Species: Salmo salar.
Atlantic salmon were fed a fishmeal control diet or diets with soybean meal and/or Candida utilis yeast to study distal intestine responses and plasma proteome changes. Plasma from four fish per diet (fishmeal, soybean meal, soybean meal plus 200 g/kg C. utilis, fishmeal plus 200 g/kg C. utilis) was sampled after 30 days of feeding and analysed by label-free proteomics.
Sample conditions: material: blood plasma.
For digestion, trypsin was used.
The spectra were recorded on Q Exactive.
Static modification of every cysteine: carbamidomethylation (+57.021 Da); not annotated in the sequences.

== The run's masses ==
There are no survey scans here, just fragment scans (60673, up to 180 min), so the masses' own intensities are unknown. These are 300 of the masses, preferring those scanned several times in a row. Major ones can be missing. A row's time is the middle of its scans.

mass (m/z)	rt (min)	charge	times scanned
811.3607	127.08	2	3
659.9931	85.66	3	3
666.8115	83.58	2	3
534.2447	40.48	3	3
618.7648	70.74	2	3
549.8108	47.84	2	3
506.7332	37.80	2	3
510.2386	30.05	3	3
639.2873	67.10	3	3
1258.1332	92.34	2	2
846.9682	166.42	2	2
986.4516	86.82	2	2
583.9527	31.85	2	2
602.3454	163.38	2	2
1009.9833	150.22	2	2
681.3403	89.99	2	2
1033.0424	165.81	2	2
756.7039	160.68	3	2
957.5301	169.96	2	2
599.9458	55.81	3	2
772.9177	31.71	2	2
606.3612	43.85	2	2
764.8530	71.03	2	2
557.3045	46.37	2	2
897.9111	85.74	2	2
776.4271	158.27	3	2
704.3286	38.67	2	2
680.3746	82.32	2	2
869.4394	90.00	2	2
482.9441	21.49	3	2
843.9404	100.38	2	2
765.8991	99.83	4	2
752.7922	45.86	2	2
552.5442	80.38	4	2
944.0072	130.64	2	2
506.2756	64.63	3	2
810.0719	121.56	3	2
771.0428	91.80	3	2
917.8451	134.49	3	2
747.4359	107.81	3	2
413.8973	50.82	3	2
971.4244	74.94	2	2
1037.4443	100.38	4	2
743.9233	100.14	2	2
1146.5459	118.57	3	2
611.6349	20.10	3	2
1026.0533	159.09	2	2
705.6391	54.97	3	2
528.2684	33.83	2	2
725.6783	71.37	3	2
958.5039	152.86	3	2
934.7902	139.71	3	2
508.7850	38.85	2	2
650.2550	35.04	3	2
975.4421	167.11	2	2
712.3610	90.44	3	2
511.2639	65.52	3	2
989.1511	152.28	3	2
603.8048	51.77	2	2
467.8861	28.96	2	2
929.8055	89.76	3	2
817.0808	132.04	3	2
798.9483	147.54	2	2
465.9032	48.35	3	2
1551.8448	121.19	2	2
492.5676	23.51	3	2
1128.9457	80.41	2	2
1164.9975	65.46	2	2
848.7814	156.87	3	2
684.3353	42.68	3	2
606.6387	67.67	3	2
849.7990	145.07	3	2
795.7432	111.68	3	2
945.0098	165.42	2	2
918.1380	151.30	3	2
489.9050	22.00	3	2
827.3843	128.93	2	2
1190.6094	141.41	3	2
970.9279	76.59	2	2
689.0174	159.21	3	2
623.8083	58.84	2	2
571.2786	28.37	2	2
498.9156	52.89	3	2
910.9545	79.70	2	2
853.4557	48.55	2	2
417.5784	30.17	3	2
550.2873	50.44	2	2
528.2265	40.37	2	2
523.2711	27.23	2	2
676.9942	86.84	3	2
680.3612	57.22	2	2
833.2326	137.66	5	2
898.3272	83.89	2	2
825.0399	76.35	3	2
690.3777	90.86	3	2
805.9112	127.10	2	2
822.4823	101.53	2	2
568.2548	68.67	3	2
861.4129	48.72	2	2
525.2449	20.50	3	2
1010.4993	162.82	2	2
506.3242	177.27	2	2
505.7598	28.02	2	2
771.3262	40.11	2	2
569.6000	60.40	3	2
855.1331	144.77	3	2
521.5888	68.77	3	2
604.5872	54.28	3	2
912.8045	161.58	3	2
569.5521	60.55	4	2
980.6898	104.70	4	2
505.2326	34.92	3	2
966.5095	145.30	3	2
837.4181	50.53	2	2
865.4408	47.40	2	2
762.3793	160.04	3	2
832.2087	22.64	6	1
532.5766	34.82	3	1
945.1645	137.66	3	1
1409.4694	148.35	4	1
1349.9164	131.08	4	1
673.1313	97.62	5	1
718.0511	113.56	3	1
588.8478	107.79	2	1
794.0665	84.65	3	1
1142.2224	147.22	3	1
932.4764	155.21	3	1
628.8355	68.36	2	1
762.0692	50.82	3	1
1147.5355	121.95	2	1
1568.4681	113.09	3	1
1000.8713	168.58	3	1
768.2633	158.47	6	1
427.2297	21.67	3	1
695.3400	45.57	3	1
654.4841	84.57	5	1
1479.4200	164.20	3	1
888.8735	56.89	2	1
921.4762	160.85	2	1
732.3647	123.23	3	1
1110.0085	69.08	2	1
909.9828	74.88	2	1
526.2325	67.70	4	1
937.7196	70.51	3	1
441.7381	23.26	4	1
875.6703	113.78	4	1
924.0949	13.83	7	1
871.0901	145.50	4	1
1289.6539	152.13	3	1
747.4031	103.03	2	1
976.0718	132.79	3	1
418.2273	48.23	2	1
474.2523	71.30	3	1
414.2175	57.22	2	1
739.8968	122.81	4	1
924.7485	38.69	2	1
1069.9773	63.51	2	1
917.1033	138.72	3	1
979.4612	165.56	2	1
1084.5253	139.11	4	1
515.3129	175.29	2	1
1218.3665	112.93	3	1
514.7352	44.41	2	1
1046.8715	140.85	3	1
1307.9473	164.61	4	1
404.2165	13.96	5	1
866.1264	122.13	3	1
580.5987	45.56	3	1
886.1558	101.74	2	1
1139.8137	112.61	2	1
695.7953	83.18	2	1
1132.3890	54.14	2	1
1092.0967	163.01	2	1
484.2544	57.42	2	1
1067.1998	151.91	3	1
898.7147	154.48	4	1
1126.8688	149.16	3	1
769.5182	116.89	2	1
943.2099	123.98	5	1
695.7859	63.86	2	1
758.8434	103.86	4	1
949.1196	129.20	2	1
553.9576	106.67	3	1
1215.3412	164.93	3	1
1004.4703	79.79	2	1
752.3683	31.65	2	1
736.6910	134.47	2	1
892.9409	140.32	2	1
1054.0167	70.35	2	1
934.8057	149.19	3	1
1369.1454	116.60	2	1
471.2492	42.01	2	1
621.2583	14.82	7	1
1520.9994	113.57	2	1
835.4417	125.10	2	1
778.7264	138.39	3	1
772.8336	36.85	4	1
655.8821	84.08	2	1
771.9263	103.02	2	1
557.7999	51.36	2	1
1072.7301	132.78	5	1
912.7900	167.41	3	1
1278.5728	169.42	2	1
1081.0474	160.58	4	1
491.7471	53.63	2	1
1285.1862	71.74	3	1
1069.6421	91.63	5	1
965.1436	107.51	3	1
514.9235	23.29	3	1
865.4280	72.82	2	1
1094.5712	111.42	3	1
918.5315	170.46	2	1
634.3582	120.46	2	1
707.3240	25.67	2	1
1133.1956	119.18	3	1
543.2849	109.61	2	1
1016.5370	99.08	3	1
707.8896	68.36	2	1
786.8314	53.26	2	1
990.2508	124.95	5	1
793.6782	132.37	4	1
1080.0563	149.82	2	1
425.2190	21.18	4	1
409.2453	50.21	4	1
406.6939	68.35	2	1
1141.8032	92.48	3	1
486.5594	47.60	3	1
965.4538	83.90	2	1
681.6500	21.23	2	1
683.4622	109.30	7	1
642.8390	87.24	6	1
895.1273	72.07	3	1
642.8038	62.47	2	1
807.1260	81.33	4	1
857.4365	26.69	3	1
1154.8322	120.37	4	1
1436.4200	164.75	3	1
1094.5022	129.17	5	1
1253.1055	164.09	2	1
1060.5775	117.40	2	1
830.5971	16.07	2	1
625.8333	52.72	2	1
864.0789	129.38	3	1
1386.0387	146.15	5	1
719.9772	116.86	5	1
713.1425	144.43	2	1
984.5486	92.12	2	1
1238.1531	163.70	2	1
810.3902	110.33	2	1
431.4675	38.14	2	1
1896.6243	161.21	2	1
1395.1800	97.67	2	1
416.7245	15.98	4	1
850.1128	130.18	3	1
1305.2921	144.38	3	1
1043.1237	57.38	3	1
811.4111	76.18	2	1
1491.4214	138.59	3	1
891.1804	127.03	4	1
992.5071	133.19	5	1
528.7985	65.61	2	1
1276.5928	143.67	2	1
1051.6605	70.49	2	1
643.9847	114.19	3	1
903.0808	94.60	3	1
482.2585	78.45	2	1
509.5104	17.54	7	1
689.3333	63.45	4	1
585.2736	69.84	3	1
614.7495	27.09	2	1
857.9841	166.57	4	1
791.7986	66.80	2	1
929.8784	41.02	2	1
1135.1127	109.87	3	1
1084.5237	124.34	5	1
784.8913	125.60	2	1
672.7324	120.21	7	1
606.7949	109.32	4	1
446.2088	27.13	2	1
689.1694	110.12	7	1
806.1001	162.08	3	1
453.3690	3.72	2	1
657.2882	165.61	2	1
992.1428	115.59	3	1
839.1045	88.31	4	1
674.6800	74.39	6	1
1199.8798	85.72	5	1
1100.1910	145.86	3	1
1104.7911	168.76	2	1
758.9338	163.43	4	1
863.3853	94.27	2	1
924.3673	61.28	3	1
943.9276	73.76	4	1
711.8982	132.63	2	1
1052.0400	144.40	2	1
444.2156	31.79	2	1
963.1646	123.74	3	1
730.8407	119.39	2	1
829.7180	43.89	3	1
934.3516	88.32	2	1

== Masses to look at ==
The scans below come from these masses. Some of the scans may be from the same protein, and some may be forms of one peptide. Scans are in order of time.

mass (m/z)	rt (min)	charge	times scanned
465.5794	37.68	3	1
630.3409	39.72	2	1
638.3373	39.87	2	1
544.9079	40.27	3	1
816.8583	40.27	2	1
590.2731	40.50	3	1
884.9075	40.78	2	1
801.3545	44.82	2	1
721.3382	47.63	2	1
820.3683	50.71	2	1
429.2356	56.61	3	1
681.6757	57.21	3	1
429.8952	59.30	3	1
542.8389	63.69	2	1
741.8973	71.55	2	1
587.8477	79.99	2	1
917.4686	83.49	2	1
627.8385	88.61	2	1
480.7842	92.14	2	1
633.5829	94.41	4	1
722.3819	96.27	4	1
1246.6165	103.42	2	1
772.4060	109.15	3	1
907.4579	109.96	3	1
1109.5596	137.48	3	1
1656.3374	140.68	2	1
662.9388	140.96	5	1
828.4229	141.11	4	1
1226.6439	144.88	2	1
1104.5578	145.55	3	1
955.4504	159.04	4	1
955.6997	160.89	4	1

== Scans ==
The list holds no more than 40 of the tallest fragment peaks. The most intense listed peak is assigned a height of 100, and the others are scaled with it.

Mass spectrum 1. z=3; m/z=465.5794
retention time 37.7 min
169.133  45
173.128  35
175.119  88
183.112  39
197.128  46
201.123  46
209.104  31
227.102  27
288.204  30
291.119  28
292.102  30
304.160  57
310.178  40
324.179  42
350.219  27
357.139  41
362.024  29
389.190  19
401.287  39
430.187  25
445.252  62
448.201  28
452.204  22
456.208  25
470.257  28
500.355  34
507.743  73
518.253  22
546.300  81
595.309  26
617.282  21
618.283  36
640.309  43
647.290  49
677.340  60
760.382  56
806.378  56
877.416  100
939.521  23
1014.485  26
Peak identities:
175.12: y1
350.22: internal VIH
445.25: y4
507.74: y9(2+)
546.30: y5
677.34: y6
806.38: y7
877.42: y8
1014.49: y9
Candidates, best first:
  APVIHAEMTGNVR (99%)

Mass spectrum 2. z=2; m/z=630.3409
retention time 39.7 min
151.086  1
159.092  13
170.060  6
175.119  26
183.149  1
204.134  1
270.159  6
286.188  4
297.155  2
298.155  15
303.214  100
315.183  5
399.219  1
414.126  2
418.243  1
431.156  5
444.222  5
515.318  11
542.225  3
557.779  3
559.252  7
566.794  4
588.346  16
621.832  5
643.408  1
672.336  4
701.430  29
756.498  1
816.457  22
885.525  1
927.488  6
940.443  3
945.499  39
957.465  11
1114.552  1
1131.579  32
Peak identities:
159.09: imm. W
175.12: y1
286.19: y2-17
298.16: b2-17
303.21: y2
315.18: b2
418.24: y3
431.16: internal WED
444.22: b3
542.23: b4-17
557.78: y9-17(2+)
559.25: b4
588.35: y5
621.83: p-17(2+)
672.34: b5
701.43: y6
816.46: y7
927.49: y8-18
940.44: b8-17
945.50: y8
957.47: b8
1114.55: y9-17
1131.58: y9
Candidates, best first:
  KWEDIGLDKR (99%)

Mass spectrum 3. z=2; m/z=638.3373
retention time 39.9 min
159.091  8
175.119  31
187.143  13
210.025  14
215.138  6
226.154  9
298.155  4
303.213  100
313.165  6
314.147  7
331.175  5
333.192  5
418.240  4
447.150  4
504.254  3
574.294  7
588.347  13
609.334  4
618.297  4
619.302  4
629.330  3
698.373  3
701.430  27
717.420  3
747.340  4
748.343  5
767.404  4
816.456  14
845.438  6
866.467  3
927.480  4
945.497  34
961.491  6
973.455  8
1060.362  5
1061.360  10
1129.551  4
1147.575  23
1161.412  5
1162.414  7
Compared with scan 2, this peptide measures about 15.99 Da heavier. Shared peaks include scan 2's y1, y2, y3, y5, y6, y7 and y8. Shifted by that mass: scan 2's b2 to 331.18, b8 to 973.46, y9 to 1147.58.
Peak identities:
159.09: imm. W
175.12: y1
303.21: y2
313.17: b2-18
314.15: b2-17
331.18: b2
418.24: y3
447.15: internal W[+15.9949]ED
574.29: y9(2+)
588.35: y5
629.33: p-18(2+)
701.43: y6
816.46: y7
927.48: y8-18
945.50: y8
973.46: b8
1129.55: y9-18
1147.58: y9
Candidates, best first:
  KW[+15.9949]EDIGLDKR (90%)

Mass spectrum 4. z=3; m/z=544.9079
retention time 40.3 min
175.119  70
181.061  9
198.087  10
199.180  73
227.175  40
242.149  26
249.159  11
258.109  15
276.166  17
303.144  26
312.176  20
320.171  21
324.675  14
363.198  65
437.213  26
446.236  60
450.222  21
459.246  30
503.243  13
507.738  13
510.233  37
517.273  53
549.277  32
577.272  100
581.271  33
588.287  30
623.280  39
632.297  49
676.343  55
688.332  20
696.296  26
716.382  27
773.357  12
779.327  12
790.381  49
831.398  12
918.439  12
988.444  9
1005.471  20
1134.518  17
Peak identities:
175.12: y1
258.11: internal QE
276.17: y2
303.14: b2-17
320.17: b2
363.20: y3
446.24: y4-64
510.23: y4
517.27: y5-64
549.28: a4
577.27: b4
581.27: y5
632.30: y6-64
676.34: b5
696.30: y6
773.36: b6-17
790.38: b6
988.44: b8-64
Candidates, best first:
  YRQEVNM[+15.9949]DAM[+15.9949]STR (99%)

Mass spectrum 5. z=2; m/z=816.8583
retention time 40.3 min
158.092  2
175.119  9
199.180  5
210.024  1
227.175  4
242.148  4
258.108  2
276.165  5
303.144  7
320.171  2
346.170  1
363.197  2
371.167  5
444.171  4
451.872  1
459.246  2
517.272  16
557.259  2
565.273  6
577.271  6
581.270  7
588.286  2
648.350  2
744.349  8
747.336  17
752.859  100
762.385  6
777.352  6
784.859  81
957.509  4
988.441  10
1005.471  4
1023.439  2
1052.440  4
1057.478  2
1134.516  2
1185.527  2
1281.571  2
Same neutral mass as scan 4, at another charge and at about the same time. Shared peaks include that scan's b2, b4, y1, y2, y3 and y5.
Peak identities:
158.09: y1-17
175.12: y1
276.17: y2
303.14: b2-17
320.17: b2
346.17: y3-17
363.20: y3
517.27: y5-64
577.27: b4
581.27: y5
784.86: p-64(2+)
988.44: b8-64
1052.44: b8
Candidates, best first:
  YRQEVNM[+15.9949]DAM[+15.9949]STR (90%)

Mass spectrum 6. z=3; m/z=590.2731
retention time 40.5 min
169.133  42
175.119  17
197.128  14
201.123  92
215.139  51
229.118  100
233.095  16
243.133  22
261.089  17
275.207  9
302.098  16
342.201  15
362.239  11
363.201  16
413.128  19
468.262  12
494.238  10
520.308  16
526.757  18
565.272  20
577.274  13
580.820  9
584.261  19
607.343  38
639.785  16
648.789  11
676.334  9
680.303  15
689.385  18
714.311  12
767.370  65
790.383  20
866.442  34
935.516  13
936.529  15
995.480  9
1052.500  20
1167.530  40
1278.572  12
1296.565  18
Peak identities:
201.12: a2
215.14: internal EL-28
229.12: b2
233.10: internal ME-28
243.13: internal EL
261.09: internal ME
275.21: y2
302.10: internal EN[+0.9840]G
342.20: b3
362.24: y3
520.31: y5
526.76: y10(2+)
584.26: y11(2+)
607.34: y6
639.79: y12-18(2+)
648.79: y12(2+)
714.31: y13(2+)
767.37: y7
866.44: y8
995.48: y9
1052.50: y10
1167.53: y11
1278.57: y12-18
1296.57: y12
Candidates, best first:
  VELMEN[+0.9840]GEVCSSASKK (99%)

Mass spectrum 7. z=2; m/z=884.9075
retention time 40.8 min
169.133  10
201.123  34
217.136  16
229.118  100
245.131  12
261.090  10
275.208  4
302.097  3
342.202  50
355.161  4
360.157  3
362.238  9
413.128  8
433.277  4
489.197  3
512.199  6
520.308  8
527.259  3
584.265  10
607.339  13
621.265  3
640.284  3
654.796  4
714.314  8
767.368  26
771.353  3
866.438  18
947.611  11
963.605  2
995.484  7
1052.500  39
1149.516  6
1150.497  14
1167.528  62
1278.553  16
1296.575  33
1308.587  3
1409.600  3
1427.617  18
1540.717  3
Same neutral mass as scan 6, in a different charge state and at about the same time. Shared peaks include that scan's y7, y8, y9, y10, y11, y11(2+), y12 and y13(2+).
Peak identities:
201.12: a2
217.14: internal LM-28
229.12: b2
245.13: internal LM
261.09: internal ME
275.21: y2
302.10: internal EN[+0.9840]G
342.20: b3
362.24: y3
433.28: y4
489.20: internal LMEN[+0.9840]
520.31: y5
584.27: y11(2+)
607.34: y6
640.28: y12-17(2+)
714.31: y13(2+)
767.37: y7
866.44: y8
995.48: y9
1052.50: y10
1149.52: y11-18
1150.50: y11-17
1167.53: y11
1278.55: y12-18
1296.58: y12
1409.60: y13-18
1427.62: y13
1540.72: y14
Candidates, best first:
  VELMEN[+0.9840]GEVCSSASKK (99%)

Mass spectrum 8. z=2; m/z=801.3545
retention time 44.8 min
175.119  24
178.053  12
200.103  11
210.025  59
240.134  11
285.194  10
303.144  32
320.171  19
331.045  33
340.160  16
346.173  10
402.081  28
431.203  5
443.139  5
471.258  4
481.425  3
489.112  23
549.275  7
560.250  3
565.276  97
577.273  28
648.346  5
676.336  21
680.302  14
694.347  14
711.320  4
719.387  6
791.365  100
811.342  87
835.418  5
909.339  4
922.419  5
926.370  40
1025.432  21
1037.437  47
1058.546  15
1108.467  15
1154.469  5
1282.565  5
Compared with scan 4, the neutral mass is about 31.01 Da lighter. The peaks in common include scan 4's b2, b4, b5 and y1.
Peak identities:
175.12: y1
303.14: b2-17
320.17: b2
346.17: y3-17
431.20: b3-17
549.28: a4
560.25: b4-17
565.28: y5
577.27: b4
648.35: a5
676.34: b5
680.30: y6
711.32: y12-17(2+)
791.37: b6
811.34: y7
909.34: y8-17
922.42: b7
926.37: y8
1025.43: y9
1037.44: b8
1108.47: b9
1154.47: y10
Candidates, best first:
  YRQEVN[+0.9840]MDAMSTR (99%)

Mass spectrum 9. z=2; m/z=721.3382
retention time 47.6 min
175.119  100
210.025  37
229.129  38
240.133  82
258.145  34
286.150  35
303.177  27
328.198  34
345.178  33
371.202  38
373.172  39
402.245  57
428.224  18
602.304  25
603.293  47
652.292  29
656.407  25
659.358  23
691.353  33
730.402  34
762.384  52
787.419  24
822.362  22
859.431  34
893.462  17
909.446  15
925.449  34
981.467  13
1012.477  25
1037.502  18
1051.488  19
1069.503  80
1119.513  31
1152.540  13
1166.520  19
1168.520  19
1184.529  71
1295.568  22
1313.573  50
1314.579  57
Peak identities:
175.12: y1
240.13: b2-18
258.15: b2
286.15: y2-17
303.18: y2
345.18: a3
373.17: b3
402.25: y3
602.30: y4-18
603.29: y4-17
691.35: y5
762.38: y6
822.36: b8
925.45: y7
1012.48: y8
1051.49: y9-18
1069.50: y9
1166.52: y10-18
1184.53: y10
1295.57: y11-18
1313.57: y11
1314.58: y11 iso1
Candidates, best first:
  KEDGSYAAW[+31.9898]VQR (90%)

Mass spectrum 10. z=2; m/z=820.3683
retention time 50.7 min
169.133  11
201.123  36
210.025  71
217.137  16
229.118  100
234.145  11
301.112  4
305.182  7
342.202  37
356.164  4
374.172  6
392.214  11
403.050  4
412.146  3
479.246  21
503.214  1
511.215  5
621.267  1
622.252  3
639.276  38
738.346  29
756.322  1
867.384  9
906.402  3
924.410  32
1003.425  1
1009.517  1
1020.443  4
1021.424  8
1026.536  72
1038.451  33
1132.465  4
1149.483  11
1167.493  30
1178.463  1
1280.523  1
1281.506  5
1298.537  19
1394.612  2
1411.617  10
Compared with scan 6, this peptide measures about 129.08 Da lighter. Shared peaks include that scan's b2 and b3. Moved by the same mass: scan 6's y11 to 1038.45 (y10 here), y12 to 1167.49 (y11 here).
Peak identities:
201.12: a2
229.12: b2
234.15: y2
301.11: internal ENG
305.18: y3
342.20: b3
356.16: internal ELM-18
374.17: internal ELM
392.21: y4
479.25: y5
503.21: internal ELME
511.22: y10-17(2+)
621.27: y6-18
622.25: y6-17
639.28: y6
738.35: y7
756.32: b7-17
867.38: y8
906.40: y9-18
924.41: y9
1020.44: y10-18
1021.42: y10-17
1038.45: y10
1149.48: y11-18
1167.49: y11
1280.52: y12-18
1281.51: y12-17
1298.54: y12
1411.62: y13
Candidates, best first:
  VELMENGEVCSSASK (99%)

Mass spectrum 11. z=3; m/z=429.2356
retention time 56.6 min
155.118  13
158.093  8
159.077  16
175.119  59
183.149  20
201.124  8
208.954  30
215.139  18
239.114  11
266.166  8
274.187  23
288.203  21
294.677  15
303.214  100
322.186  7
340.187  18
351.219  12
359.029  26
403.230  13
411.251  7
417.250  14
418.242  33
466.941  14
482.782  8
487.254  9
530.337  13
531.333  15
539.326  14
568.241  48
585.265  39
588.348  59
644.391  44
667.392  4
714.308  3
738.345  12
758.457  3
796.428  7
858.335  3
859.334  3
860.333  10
Against scan 2, this peptide measures about 26.02 Da heavier. Shared peaks include scan 2's y1, y2, y3 and y5. Moved by the same mass: scan 2's b4 to 585.27.
Peak identities:
155.12: b1
158.09: y1-17
175.12: y1
266.17: y4(2+)
294.68: y5(2+)
303.21: y2
351.22: y6(2+)
418.24: y3
568.24: b4-17
585.27: b4
588.35: y5
738.35: b6-17
Candidates, best first:
  [+26.0157]-KWEDIGLDKR (90%)

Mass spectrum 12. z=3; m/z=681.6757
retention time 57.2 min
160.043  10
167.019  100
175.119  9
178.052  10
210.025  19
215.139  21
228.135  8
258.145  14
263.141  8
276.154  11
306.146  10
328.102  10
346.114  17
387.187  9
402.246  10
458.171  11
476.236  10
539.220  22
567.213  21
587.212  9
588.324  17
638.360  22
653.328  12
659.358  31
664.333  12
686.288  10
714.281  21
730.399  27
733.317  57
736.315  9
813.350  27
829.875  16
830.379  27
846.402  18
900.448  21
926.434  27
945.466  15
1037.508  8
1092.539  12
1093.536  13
Peak identities:
175.12: y1
215.14: a2
402.25: y3
588.32: y4
659.36: y5
730.40: y6
900.45: y15(2+)
1037.51: y9
Candidates, best first:
  ELAYRKEDGSYAAWVQR as its M+1 isotope (90%)

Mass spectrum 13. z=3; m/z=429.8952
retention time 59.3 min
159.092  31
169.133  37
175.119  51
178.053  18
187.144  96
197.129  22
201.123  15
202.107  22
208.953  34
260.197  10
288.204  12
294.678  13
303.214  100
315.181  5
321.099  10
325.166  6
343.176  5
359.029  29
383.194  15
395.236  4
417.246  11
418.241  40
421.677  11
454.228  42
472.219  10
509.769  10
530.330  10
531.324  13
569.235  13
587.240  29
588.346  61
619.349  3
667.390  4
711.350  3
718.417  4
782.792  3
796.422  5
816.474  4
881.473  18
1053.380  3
Compared with scan 2, this peptide measures about 28.00 Da heavier. The peaks in common include scan 2's y1, y2, y3 and y5. Moved by the same mass: scan 2's b2 to 343.18, b3 to 472.22.
Peak identities:
159.09: imm. W
175.12: y1
294.68: y5(2+)
303.21: y2
315.18: a2
325.17: b2-18
343.18: b2
418.24: y3
472.22: b3
531.32: y4
569.24: b4-18
588.35: y5
Candidates, best first:
  [+27.9949]-KWEDIGLDKR (65%)
  K[+27.9949]WEDIGLDKR (25%)
The fragments leave the site open.

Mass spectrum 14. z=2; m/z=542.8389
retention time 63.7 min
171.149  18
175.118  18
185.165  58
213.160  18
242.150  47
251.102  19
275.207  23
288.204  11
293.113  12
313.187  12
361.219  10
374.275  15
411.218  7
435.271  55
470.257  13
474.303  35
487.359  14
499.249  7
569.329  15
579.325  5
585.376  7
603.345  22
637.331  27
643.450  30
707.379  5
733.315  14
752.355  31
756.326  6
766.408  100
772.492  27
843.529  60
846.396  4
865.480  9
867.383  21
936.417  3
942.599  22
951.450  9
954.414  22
Peak identities:
242.15: b2
275.21: y2
313.19: b3
374.28: y3
487.36: y4
499.25: b5
643.45: y6
772.49: y7
843.53: y8
942.60: y9
Candidates, best first:
  [+43.0058]-VVAEGVLVKK (85%)
  none of these (15%)

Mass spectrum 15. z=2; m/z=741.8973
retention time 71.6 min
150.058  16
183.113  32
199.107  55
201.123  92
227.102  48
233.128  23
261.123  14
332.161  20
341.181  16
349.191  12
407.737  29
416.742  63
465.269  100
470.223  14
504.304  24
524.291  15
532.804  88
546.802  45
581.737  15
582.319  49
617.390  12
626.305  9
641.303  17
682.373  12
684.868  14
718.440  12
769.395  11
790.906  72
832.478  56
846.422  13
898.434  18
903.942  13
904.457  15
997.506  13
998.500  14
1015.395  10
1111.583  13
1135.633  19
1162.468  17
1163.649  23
Peak identities:
150.06: y1
332.16: internal PYA
407.74: b7-18(2+)
416.74: b7(2+)
465.27: b8(2+)
504.30: b4
546.80: b9(2+)
582.32: b10(2+)
617.39: b5
718.44: b6
832.48: b7
Candidates, best first:
  RLPHLTNPYAVAM (99%)

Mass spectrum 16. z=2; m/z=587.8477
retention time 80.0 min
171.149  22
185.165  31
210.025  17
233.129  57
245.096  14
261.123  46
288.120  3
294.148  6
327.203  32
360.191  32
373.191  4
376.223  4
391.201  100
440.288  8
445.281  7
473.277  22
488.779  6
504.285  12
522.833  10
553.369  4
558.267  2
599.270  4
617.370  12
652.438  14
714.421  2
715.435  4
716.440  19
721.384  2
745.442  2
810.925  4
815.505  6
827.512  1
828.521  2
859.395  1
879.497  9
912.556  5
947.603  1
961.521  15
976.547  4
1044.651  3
Peak identities:
171.15: a2
294.15: y2
327.20: y3-64
360.19: internal VPY
373.19: y3-18
376.22: internal YVI
391.20: y3
440.29: y4-64
473.28: internal PYVI
488.78: y8(2+)
504.29: y4
553.37: y5-64
617.37: y5
652.44: y6-64
716.44: y6
815.51: y7-64
879.50: y7
912.56: y8-64
976.55: y8
Candidates, best first:
  VVPYVIIPM[+15.9949]K (99%)

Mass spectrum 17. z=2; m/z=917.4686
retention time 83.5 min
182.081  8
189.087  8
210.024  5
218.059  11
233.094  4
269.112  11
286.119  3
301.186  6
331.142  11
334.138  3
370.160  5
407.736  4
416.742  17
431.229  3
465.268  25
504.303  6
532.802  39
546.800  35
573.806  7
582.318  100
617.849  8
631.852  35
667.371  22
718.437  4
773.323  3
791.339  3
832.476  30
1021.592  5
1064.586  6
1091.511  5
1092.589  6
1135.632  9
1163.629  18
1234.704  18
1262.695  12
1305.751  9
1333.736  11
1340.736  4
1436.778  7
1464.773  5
Relative to scan 15, the neutral mass is about 351.14 Da heavier. Recurring here: that scan's b4, b6, b7, b8(2+), b9(2+) and b10(2+).
Peak identities:
182.08: y1
189.09: internal TS
233.09: internal MT
269.11: y2
370.16: y3
431.23: internal PYAV
465.27: b8(2+)
504.30: b4
546.80: b9(2+)
573.81: b10-17(2+)
582.32: b10(2+)
631.85: b11(2+)
667.37: b12(2+)
718.44: b6
832.48: b7
1092.59: b9
1135.63: a10
1163.63: b10
1234.70: a11
1262.70: b11
1333.74: b12
1436.78: a13
1464.77: b13
Candidates, best first:
  RLPHLTNPYAVAMTSY (99%)

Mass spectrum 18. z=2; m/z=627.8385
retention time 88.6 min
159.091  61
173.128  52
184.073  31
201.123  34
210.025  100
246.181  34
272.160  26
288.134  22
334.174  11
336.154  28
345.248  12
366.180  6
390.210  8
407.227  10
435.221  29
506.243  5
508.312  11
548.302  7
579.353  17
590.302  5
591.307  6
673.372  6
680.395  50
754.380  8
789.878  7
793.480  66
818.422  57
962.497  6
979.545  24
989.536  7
Peak identities:
159.09: imm. W
246.18: y2
334.17: internal AYV
336.15: internal TAY
345.25: y3
435.22: internal TAYV
508.31: y4
579.35: y5
680.40: y6
793.48: y7
Candidates, best first:
  SSTWLTAYVVK (99%)

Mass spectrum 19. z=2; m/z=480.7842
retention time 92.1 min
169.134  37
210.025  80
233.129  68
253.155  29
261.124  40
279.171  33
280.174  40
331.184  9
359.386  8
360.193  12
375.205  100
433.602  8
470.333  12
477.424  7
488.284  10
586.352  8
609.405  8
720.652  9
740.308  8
Peak identities:
233.13: a2
261.12: b2
360.19: b3
375.21: y3
488.28: y4
586.35: b5
Candidates, best first:
  PYVIIPMK (95%)

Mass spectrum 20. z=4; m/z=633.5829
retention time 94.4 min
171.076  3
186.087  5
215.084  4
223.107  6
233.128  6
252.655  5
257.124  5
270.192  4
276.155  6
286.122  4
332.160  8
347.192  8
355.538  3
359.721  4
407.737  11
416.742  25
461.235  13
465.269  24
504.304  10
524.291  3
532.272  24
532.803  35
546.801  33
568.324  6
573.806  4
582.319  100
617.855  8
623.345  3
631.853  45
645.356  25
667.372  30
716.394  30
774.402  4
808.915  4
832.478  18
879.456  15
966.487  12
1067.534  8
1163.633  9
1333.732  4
Against scan 17, this peptide measures about 697.38 Da heavier. Shared peaks include scan 17's b7, b8(2+), b9(2+), b10, b10(2+), b11(2+), b12 and b12(2+). Moved by the same mass: that scan's y1 to 879.46 (y8 here), y2 to 966.49 (y9 here), y3 to 1067.53 (y10 here).
Peak identities:
186.09: internal AN
252.66: b4(2+)
257.12: internal ANA
270.19: b2
276.16: y2
332.16: internal PYA
347.19: y3
359.72: b6(2+)
407.74: b7-18(2+)
416.74: b7(2+)
461.24: y4
465.27: b8(2+)
504.30: b4
532.27: y5
546.80: b9(2+)
573.81: b10-17(2+)
582.32: b10(2+)
623.35: b11-17(2+)
631.85: b11(2+)
645.36: y6
667.37: b12(2+)
716.39: y7
832.48: b7
879.46: y8
966.49: y9
1067.53: y10
1163.63: b10
1333.73: b12
Candidates, best first:
  RLPHLTNPYAVAMTSYALANAEK (99%)

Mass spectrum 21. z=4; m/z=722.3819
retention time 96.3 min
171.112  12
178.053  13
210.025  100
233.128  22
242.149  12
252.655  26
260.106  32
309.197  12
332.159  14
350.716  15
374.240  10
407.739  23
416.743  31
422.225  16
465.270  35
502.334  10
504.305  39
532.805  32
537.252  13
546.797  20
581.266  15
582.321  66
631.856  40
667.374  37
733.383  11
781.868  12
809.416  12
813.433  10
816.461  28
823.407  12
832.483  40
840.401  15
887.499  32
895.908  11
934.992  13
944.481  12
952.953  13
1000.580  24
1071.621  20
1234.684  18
Compared with scan 20, this peptide measures about 355.20 Da heavier. The peaks in common include that scan's b4(2+), b7, b7(2+), b8(2+), b9(2+), b10(2+), b11(2+) and b12(2+).
Peak identities:
171.11: internal AV
242.15: internal AVA
252.66: b4(2+)
309.20: b5(2+)
332.16: internal PYA
350.72: b6-18(2+)
374.24: y3
407.74: b7-18(2+)
416.74: b7(2+)
465.27: b8(2+)
502.33: y4
504.31: b4
546.80: b9(2+)
582.32: b10(2+)
631.86: b11(2+)
667.37: b12(2+)
816.46: y7
832.48: b7
887.50: y8
934.99: b17-18(2+)
1000.58: y9
1071.62: y10
1234.68: y11
Candidates, best first:
  RLPHLTNPYAVAMTSYALANAEKLNK (90%)

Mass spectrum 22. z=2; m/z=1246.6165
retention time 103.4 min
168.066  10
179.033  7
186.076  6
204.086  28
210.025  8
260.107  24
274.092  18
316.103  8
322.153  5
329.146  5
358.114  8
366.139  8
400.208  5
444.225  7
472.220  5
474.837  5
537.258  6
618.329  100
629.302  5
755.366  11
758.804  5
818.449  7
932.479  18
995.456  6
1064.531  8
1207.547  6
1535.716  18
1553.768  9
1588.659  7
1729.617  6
Peak identities:
260.11: internal MQ
329.15: internal QEA
444.23: b4
472.22: internal PGSMV
618.33: y6
818.45: y8
932.48: y9
1535.72: y14
Candidates, best first:
  IAMQEASLLCEQSVNSLPGSMVK (60%)
  none of these (40%)

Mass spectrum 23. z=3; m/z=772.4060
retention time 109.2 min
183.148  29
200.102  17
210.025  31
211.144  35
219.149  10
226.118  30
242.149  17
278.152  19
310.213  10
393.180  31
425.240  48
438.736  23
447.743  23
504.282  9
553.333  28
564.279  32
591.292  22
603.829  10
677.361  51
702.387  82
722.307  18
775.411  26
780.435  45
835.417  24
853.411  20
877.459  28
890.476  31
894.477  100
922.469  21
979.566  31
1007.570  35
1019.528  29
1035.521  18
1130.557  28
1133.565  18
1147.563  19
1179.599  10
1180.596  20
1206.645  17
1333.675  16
Peak identities:
219.15: a2
564.28: y5
677.36: y6
722.31: b7-18
835.42: b8-18
853.41: b8
1035.52: b10-18
Candidates, best first:
  VFAM[+15.9949]SSTLISVQ[+0.9840]EKVLCSAVK as its M+1 isotope (50%)
  VFAM[+15.9949]SSTLISVQEKVLCSAVK as its M+2 isotope (10%)
  none of these (40%)
The extra dalton could be deamidation or an isotope peak.

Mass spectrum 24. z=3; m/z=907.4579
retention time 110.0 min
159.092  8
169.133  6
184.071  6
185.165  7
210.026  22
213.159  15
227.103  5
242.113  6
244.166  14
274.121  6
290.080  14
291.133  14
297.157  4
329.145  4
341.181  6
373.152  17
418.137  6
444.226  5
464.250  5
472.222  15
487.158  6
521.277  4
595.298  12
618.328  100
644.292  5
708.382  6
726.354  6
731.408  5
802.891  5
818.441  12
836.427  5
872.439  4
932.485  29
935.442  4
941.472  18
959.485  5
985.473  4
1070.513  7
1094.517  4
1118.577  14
Peak identities:
185.17: a2
213.16: b2
242.11: internal PGS
274.12: internal LC
290.08: internal CE
329.15: internal QEA
373.15: internal PGSM
418.14: internal CEQ
464.25: y4
472.22: internal PGSMV
521.28: y5
618.33: y6
731.41: y7
818.44: y8
872.44: b8
932.49: y9
941.47: b9-18
959.49: b9
1118.58: y11
Candidates, best first:
  VLIAM[+15.9949]QEASLLCEQSVNSLPGSMVK (90%)

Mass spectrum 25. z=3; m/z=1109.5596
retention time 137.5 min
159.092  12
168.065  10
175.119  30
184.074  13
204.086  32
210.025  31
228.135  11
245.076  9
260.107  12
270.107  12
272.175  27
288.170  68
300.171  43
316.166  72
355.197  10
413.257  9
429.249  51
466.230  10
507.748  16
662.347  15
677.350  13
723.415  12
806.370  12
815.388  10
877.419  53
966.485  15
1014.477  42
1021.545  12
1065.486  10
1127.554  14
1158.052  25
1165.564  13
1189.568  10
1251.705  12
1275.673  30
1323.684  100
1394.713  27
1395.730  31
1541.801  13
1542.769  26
Compared with scan 1, this peptide measures about 1931.94 Da heavier. Recurring here: scan 1's y1, y6, y7, y8, y9 and y9(2+).
Peak identities:
159.09: imm. W
175.12: y1
228.14: internal LN
272.18: a2
300.17: b2
316.17: internal FAP
413.26: b3
507.75: y9(2+)
662.35: y12(2+)
677.35: y6
723.42: b6-18
806.37: y7
877.42: y8
966.49: y17(2+)
1014.48: y9
1127.55: y10
1165.56: y21(2+)
1323.68: y12
1394.71: y13
1395.73: b12
1541.80: y14
1542.77: b13
Candidates, best first:
  WLILNTQQP[+15.9949]DGIFNEFAPVIHAEMTGNVR (65%)
  W[+15.9949]LILNTQQPDGIFNEFAPVIHAEMTGNVR (5%)
  none of these (30%)
The fragments leave the site open.

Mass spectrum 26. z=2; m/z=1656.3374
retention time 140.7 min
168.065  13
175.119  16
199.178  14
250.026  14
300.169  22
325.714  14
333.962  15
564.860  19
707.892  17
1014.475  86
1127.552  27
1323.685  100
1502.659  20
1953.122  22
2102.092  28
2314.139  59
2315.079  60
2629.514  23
Peak identities:
175.12: y1
300.17: b2
1014.48: y9
1127.55: y10
1323.69: y12
2314.14: y21
Candidates, best first:
  WLILNTQQPDGIFNEFAPVIHAEMTGNVR as its M+1 isotope (55%)
  none of these (45%)

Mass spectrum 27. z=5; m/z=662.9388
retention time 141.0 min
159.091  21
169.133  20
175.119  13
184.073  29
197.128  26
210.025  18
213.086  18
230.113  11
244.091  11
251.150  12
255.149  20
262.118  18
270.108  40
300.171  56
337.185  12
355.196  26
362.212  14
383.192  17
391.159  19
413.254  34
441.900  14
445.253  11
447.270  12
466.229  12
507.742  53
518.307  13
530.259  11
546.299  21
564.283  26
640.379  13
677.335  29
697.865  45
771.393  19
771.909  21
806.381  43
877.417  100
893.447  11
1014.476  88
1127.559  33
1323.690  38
Compared with scan 1, the neutral mass is about 1915.94 Da heavier. Shared peaks include scan 1's y1, y4, y5, y6, y7, y8, y9 and y9(2+).
Peak identities:
159.09: imm. W
169.13: internal PV-28
175.12: y1
197.13: internal PV
213.09: internal PD
230.11: internal TQ
244.09: internal NE
251.15: internal IH
262.12: internal FN
270.11: internal PDG
300.17: b2
383.19: internal PDGI
391.16: internal FNE
413.25: b3
441.90: y12(3+)
445.25: y4
447.27: internal PVIH
507.74: y9(2+)
518.31: internal PVIHA
530.26: internal PDGIF
546.30: y5
564.28: y10(2+)
640.38: b5
677.34: y6
697.87: y13(2+)
771.39: y14(2+)
806.38: y7
877.42: y8
1014.48: y9
1127.56: y10
1323.69: y12
Candidates, best first:
  WLILNTQQPDGIFNEFAPVIHAEMTGNVR (99%)

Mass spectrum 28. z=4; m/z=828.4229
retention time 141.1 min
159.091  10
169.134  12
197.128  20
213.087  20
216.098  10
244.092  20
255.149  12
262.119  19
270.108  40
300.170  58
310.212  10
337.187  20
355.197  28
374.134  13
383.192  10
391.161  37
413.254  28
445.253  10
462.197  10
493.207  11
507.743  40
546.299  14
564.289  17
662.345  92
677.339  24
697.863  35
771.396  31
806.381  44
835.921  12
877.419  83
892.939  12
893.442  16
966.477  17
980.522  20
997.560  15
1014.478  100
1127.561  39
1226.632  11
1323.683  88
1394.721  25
The same neutral mass as scan 27, in a different charge state and at about the same time. The peaks in common include that scan's y8, y9, y9(2+), y10, y10(2+), y12, y13(2+) and y14(2+).
Peak identities:
159.09: imm. W
169.13: internal PV-28
197.13: internal PV
213.09: internal PD
216.10: internal NT
244.09: internal NE
262.12: internal FN
270.11: internal PDG
300.17: b2
310.21: internal PVI
383.19: internal PDGI
391.16: internal FNE
413.25: b3
445.25: y4
462.20: internal NEFA
507.74: y9(2+)
546.30: y5
564.29: y10(2+)
662.35: y12(2+)
677.34: y6
697.86: y13(2+)
771.40: y14(2+)
806.38: y7
835.92: y15(2+)
877.42: y8
892.94: y16(2+)
893.44: y16(2+) iso1
966.48: y17(2+)
980.52: b8-17
1014.48: y9
1127.56: y10
1226.63: y11
1323.68: y12
1394.72: y13
Candidates, best first:
  WLILNTQQPDGIFNEFAPVIHAEMTGNVR (99%)

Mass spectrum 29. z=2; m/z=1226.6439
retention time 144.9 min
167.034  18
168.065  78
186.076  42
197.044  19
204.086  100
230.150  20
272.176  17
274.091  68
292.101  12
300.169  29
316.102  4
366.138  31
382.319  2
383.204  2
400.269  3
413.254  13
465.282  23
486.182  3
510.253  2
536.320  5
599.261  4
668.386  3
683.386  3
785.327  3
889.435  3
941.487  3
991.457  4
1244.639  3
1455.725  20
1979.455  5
Relative to scan 28, the neutral mass is about 858.39 Da lighter. Shared peaks include that scan's b2 and b3. Moved by the same mass: scan 28's y12 to 465.28 (y4 here), y13 to 536.32 (y5 here).
Peak identities:
272.18: a2
300.17: b2
413.25: b3
465.28: y4
536.32: y5
683.39: y6
1455.73: y13
Candidates, best first:
  WLILNTQQPDGIFNEFAPVIH (90%)

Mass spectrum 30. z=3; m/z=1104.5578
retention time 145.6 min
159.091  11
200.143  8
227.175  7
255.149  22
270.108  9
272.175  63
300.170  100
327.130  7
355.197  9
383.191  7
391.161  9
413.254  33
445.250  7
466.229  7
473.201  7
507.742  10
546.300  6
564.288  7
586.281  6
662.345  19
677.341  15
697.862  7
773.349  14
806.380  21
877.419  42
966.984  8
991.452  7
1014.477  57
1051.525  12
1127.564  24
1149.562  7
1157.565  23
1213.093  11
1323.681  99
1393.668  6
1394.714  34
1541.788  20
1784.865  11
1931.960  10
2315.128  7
Relative to scan 28, this peptide measures about 0.99 Da heavier. Recurring here: scan 28's y9, y9(2+), y10, y10(2+), y12, y12(2+), y13 and y13(2+).
Peak identities:
159.09: imm. W
227.18: internal LI
270.11: internal PDG
272.18: a2
300.17: b2
383.19: internal PDGI
391.16: internal FNE
413.25: b3
445.25: y4
473.20: internal N[+0.9840]TQQ
507.74: y9(2+)
546.30: y5
564.29: y10(2+)
662.35: y12(2+)
677.34: y6
697.86: y13(2+)
806.38: y7
877.42: y8
1014.48: y9
1051.53: y19(2+)
1127.56: y10
1157.57: y21(2+)
1213.09: y22-17(2+)
1323.68: y12
1393.67: y25(2+)
1394.71: y13
1541.79: y14
1784.87: y16
1931.96: y17
Candidates, best first:
  WLILN[+0.9840]TQQPDGIFNEFAPVIHAEMTGNVR (55%)
  WLILNTQQPDGIFNEFAPVIHAEMTGNVR as its M+1 isotope (15%)
  WLILNTQ[+0.9840]QPDGIFNEFAPVIHAEMTGNVR (15%)
  WLILNTQQ[+0.9840]PDGIFNEFAPVIHAEMTGNVR (15%)

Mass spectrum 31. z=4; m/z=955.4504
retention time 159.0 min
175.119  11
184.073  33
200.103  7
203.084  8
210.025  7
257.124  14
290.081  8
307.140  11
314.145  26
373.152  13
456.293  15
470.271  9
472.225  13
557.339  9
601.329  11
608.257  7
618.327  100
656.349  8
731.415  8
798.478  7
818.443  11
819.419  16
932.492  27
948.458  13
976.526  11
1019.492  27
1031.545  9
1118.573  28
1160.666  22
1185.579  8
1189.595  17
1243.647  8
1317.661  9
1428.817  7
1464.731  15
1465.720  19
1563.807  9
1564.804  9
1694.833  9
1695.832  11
Peak identities:
373.15: internal PGSM
472.23: internal PGSMV
618.33: y6
731.42: y7
818.44: y8
932.49: y9
1031.55: y10
1118.57: y11
Candidates, best first:
  GSDNDASM[+15.9949]TAFVLIAMQEASLLCEQSVNSLPGSMVK as its M+2 isotope (30%)
  GSDNDASMTAFVLIAM[+15.9949]QEASLLCEQSVNSLPGSMVK as its M+2 isotope (20%)
  GSDN[+0.9840]DASM[+15.9949]TAFVLIAMQEASLLCEQSVNSLPGSMVK as its M+1 isotope (5%)
  none of these (45%)

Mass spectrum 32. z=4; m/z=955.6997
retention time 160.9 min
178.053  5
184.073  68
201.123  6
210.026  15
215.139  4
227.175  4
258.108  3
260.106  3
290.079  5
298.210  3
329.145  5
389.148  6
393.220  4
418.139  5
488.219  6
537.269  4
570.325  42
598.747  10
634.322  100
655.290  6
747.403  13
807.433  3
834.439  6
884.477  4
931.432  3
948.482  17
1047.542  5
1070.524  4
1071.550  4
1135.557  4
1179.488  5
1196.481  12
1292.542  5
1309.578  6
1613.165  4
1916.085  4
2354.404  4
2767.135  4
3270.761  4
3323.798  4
Peak identities:
201.12: internal SL
227.18: internal LI
258.11: internal QE
260.11: internal MQ
290.08: internal CE
298.21: internal LIA
329.15: internal QEA
389.15: internal MQE
393.22: y3
418.14: internal CEQ
488.22: internal PGSM[+15.9949]V
537.27: y5
570.33: y6-64
634.32: y6
747.40: y7
834.44: y8
884.48: y9-64
948.48: y9
1047.54: y10
1196.48: b12
1292.54: b13-17
1309.58: b13
Candidates, best first:
  GSDNDASMTAFVLIAMQEASLLCEQSVNSLPGSM[+15.9949]VK as its M+3 isotope (65%)
  GSDNDASMTAFVLIAMQ[+0.9840]EASLLCEQSVNSLPGSM[+15.9949]VK as its M+2 isotope (10%)
  GSDNDASMTAFVLIAMQEASLLCEQ[+0.9840]SVNSLPGSM[+15.9949]VK as its M+2 isotope (10%)
The extra dalton could be deamidation or an isotope peak.

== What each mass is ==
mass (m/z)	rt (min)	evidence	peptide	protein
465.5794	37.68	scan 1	APVIHAEMTGNVR	Complement C3 (A0A1S3QRL5)
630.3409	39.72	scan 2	KWEDIGLDKR	Complement C3 (A0A1S3QRL5)
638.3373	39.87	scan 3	KW[+15.9949]EDIGLDKR	Complement C3 (A0A1S3QRL5)
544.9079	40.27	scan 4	YRQEVNM[+15.9949]DAM[+15.9949]STR	Complement C3 (A0A1S3QRL5)
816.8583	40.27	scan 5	YRQEVNM[+15.9949]DAM[+15.9949]STR	Complement C3 (A0A1S3QRL5)
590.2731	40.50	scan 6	VELMEN[+0.9840]GEVCSSASKK	Complement C3 (A0A1S3QRL5)
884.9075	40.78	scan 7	VELMEN[+0.9840]GEVCSSASKK	Complement C3 (A0A1S3QRL5)
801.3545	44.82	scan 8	YRQEVN[+0.9840]MDAMSTR	Complement C3 (A0A1S3QRL5)
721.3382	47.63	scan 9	KEDGSYAAW[+31.9898]VQR	Complement C3 (A0A1S3QRL5)
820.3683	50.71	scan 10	VELMENGEVCSSASK	Complement C3 (A0A1S3QRL5)
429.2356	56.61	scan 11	[+26.0157]-KWEDIGLDKR	Complement C3 (A0A1S3QRL5)
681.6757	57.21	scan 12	ELAYRKEDGSYAAWVQR as its M+1 isotope	Complement C3 (A0A1S3QRL5)
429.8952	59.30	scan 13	[+27.9949]-KWEDIGLDKR (site uncertain)	Complement C3 (A0A1S3QRL5)
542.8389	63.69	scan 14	[+43.0058]-VVAEGVLVKK	Complement C3 (A0A1S3QRL5)
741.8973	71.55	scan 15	RLPHLTNPYAVAM	Complement C3 (A0A1S3QRL5)
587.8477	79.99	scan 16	VVPYVIIPM[+15.9949]K	Complement C3 (A0A1S3QRL5)
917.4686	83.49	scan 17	RLPHLTNPYAVAMTSY	Complement C3 (A0A1S3QRL5)
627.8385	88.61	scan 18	SSTWLTAYVVK	Complement C3 (A0A1S3QRL5)
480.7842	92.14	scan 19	PYVIIPMK	Complement C3 (A0A1S3QRL5)
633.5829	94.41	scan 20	RLPHLTNPYAVAMTSYALANAEK	Complement C3 (A0A1S3QRL5)
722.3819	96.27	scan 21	RLPHLTNPYAVAMTSYALANAEKLNK	Complement C3 (A0A1S3QRL5)
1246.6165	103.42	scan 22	IAMQEASLLCEQSVNSLPGSMVK (uncertain)	Complement C3 (A0A1S3QRL5), if the peptide is right
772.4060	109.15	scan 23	VFAM[+15.9949]SSTLISVQ[+0.9840]EKVLCSAVK as its M+1 isotope (only a guess)	Complement C3 (A0A1S3QRL5), if the peptide is right
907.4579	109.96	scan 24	VLIAM[+15.9949]QEASLLCEQSVNSLPGSMVK	Complement C3 (A0A1S3QRL5)
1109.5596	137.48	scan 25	WLILNTQQP[+15.9949]DGIFNEFAPVIHAEMTGNVR (uncertain)	Complement C3 (A0A1S3QRL5), if the peptide is right
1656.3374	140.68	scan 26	WLILNTQQPDGIFNEFAPVIHAEMTGNVR as its M+1 isotope (uncertain)	Complement C3 (A0A1S3QRL5), if the peptide is right
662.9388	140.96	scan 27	WLILNTQQPDGIFNEFAPVIHAEMTGNVR	Complement C3 (A0A1S3QRL5)
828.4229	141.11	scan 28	WLILNTQQPDGIFNEFAPVIHAEMTGNVR	Complement C3 (A0A1S3QRL5)
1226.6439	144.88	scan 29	WLILNTQQPDGIFNEFAPVIH	Complement C3 (A0A1S3QRL5)
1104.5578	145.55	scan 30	WLILN[+0.9840]TQQPDGIFNEFAPVIHAEMTGNVR (modification uncertain)	Complement C3 (A0A1S3QRL5)
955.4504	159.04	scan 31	GSDNDASM[+15.9949]TAFVLIAMQEASLLCEQSVNSLPGSMVK as its M+2 isotope (only a guess)	Complement C3 (A0A1S3QRL5), if the peptide is right
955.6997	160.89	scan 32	GSDNDASMTAFVLIAMQEASLLCEQSVNSLPGSM[+15.9949]VK as its M+3 isotope (uncertain)	Complement C3 (A0A1S3QRL5)

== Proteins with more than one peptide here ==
- Scans 1, 2, 3, 4, 5, 6, 7, 8, 9, 10, 11, 12, 13, 14, 15, 16, 17, 18, 19, 20, 21, 24, 27, 28, 29, 30 and 32: 19 peptides of Complement C3 (LOC106595495, A0A1S3QRL5). These scans cover residues 868-883, 886-908, 935-944, 1035-1044, 1058-1074, 1076-1086, 1108-1172 and 1180-1205 of its 1664 residues. Scans 22, 23, 25, 26 and 31 may belong here too.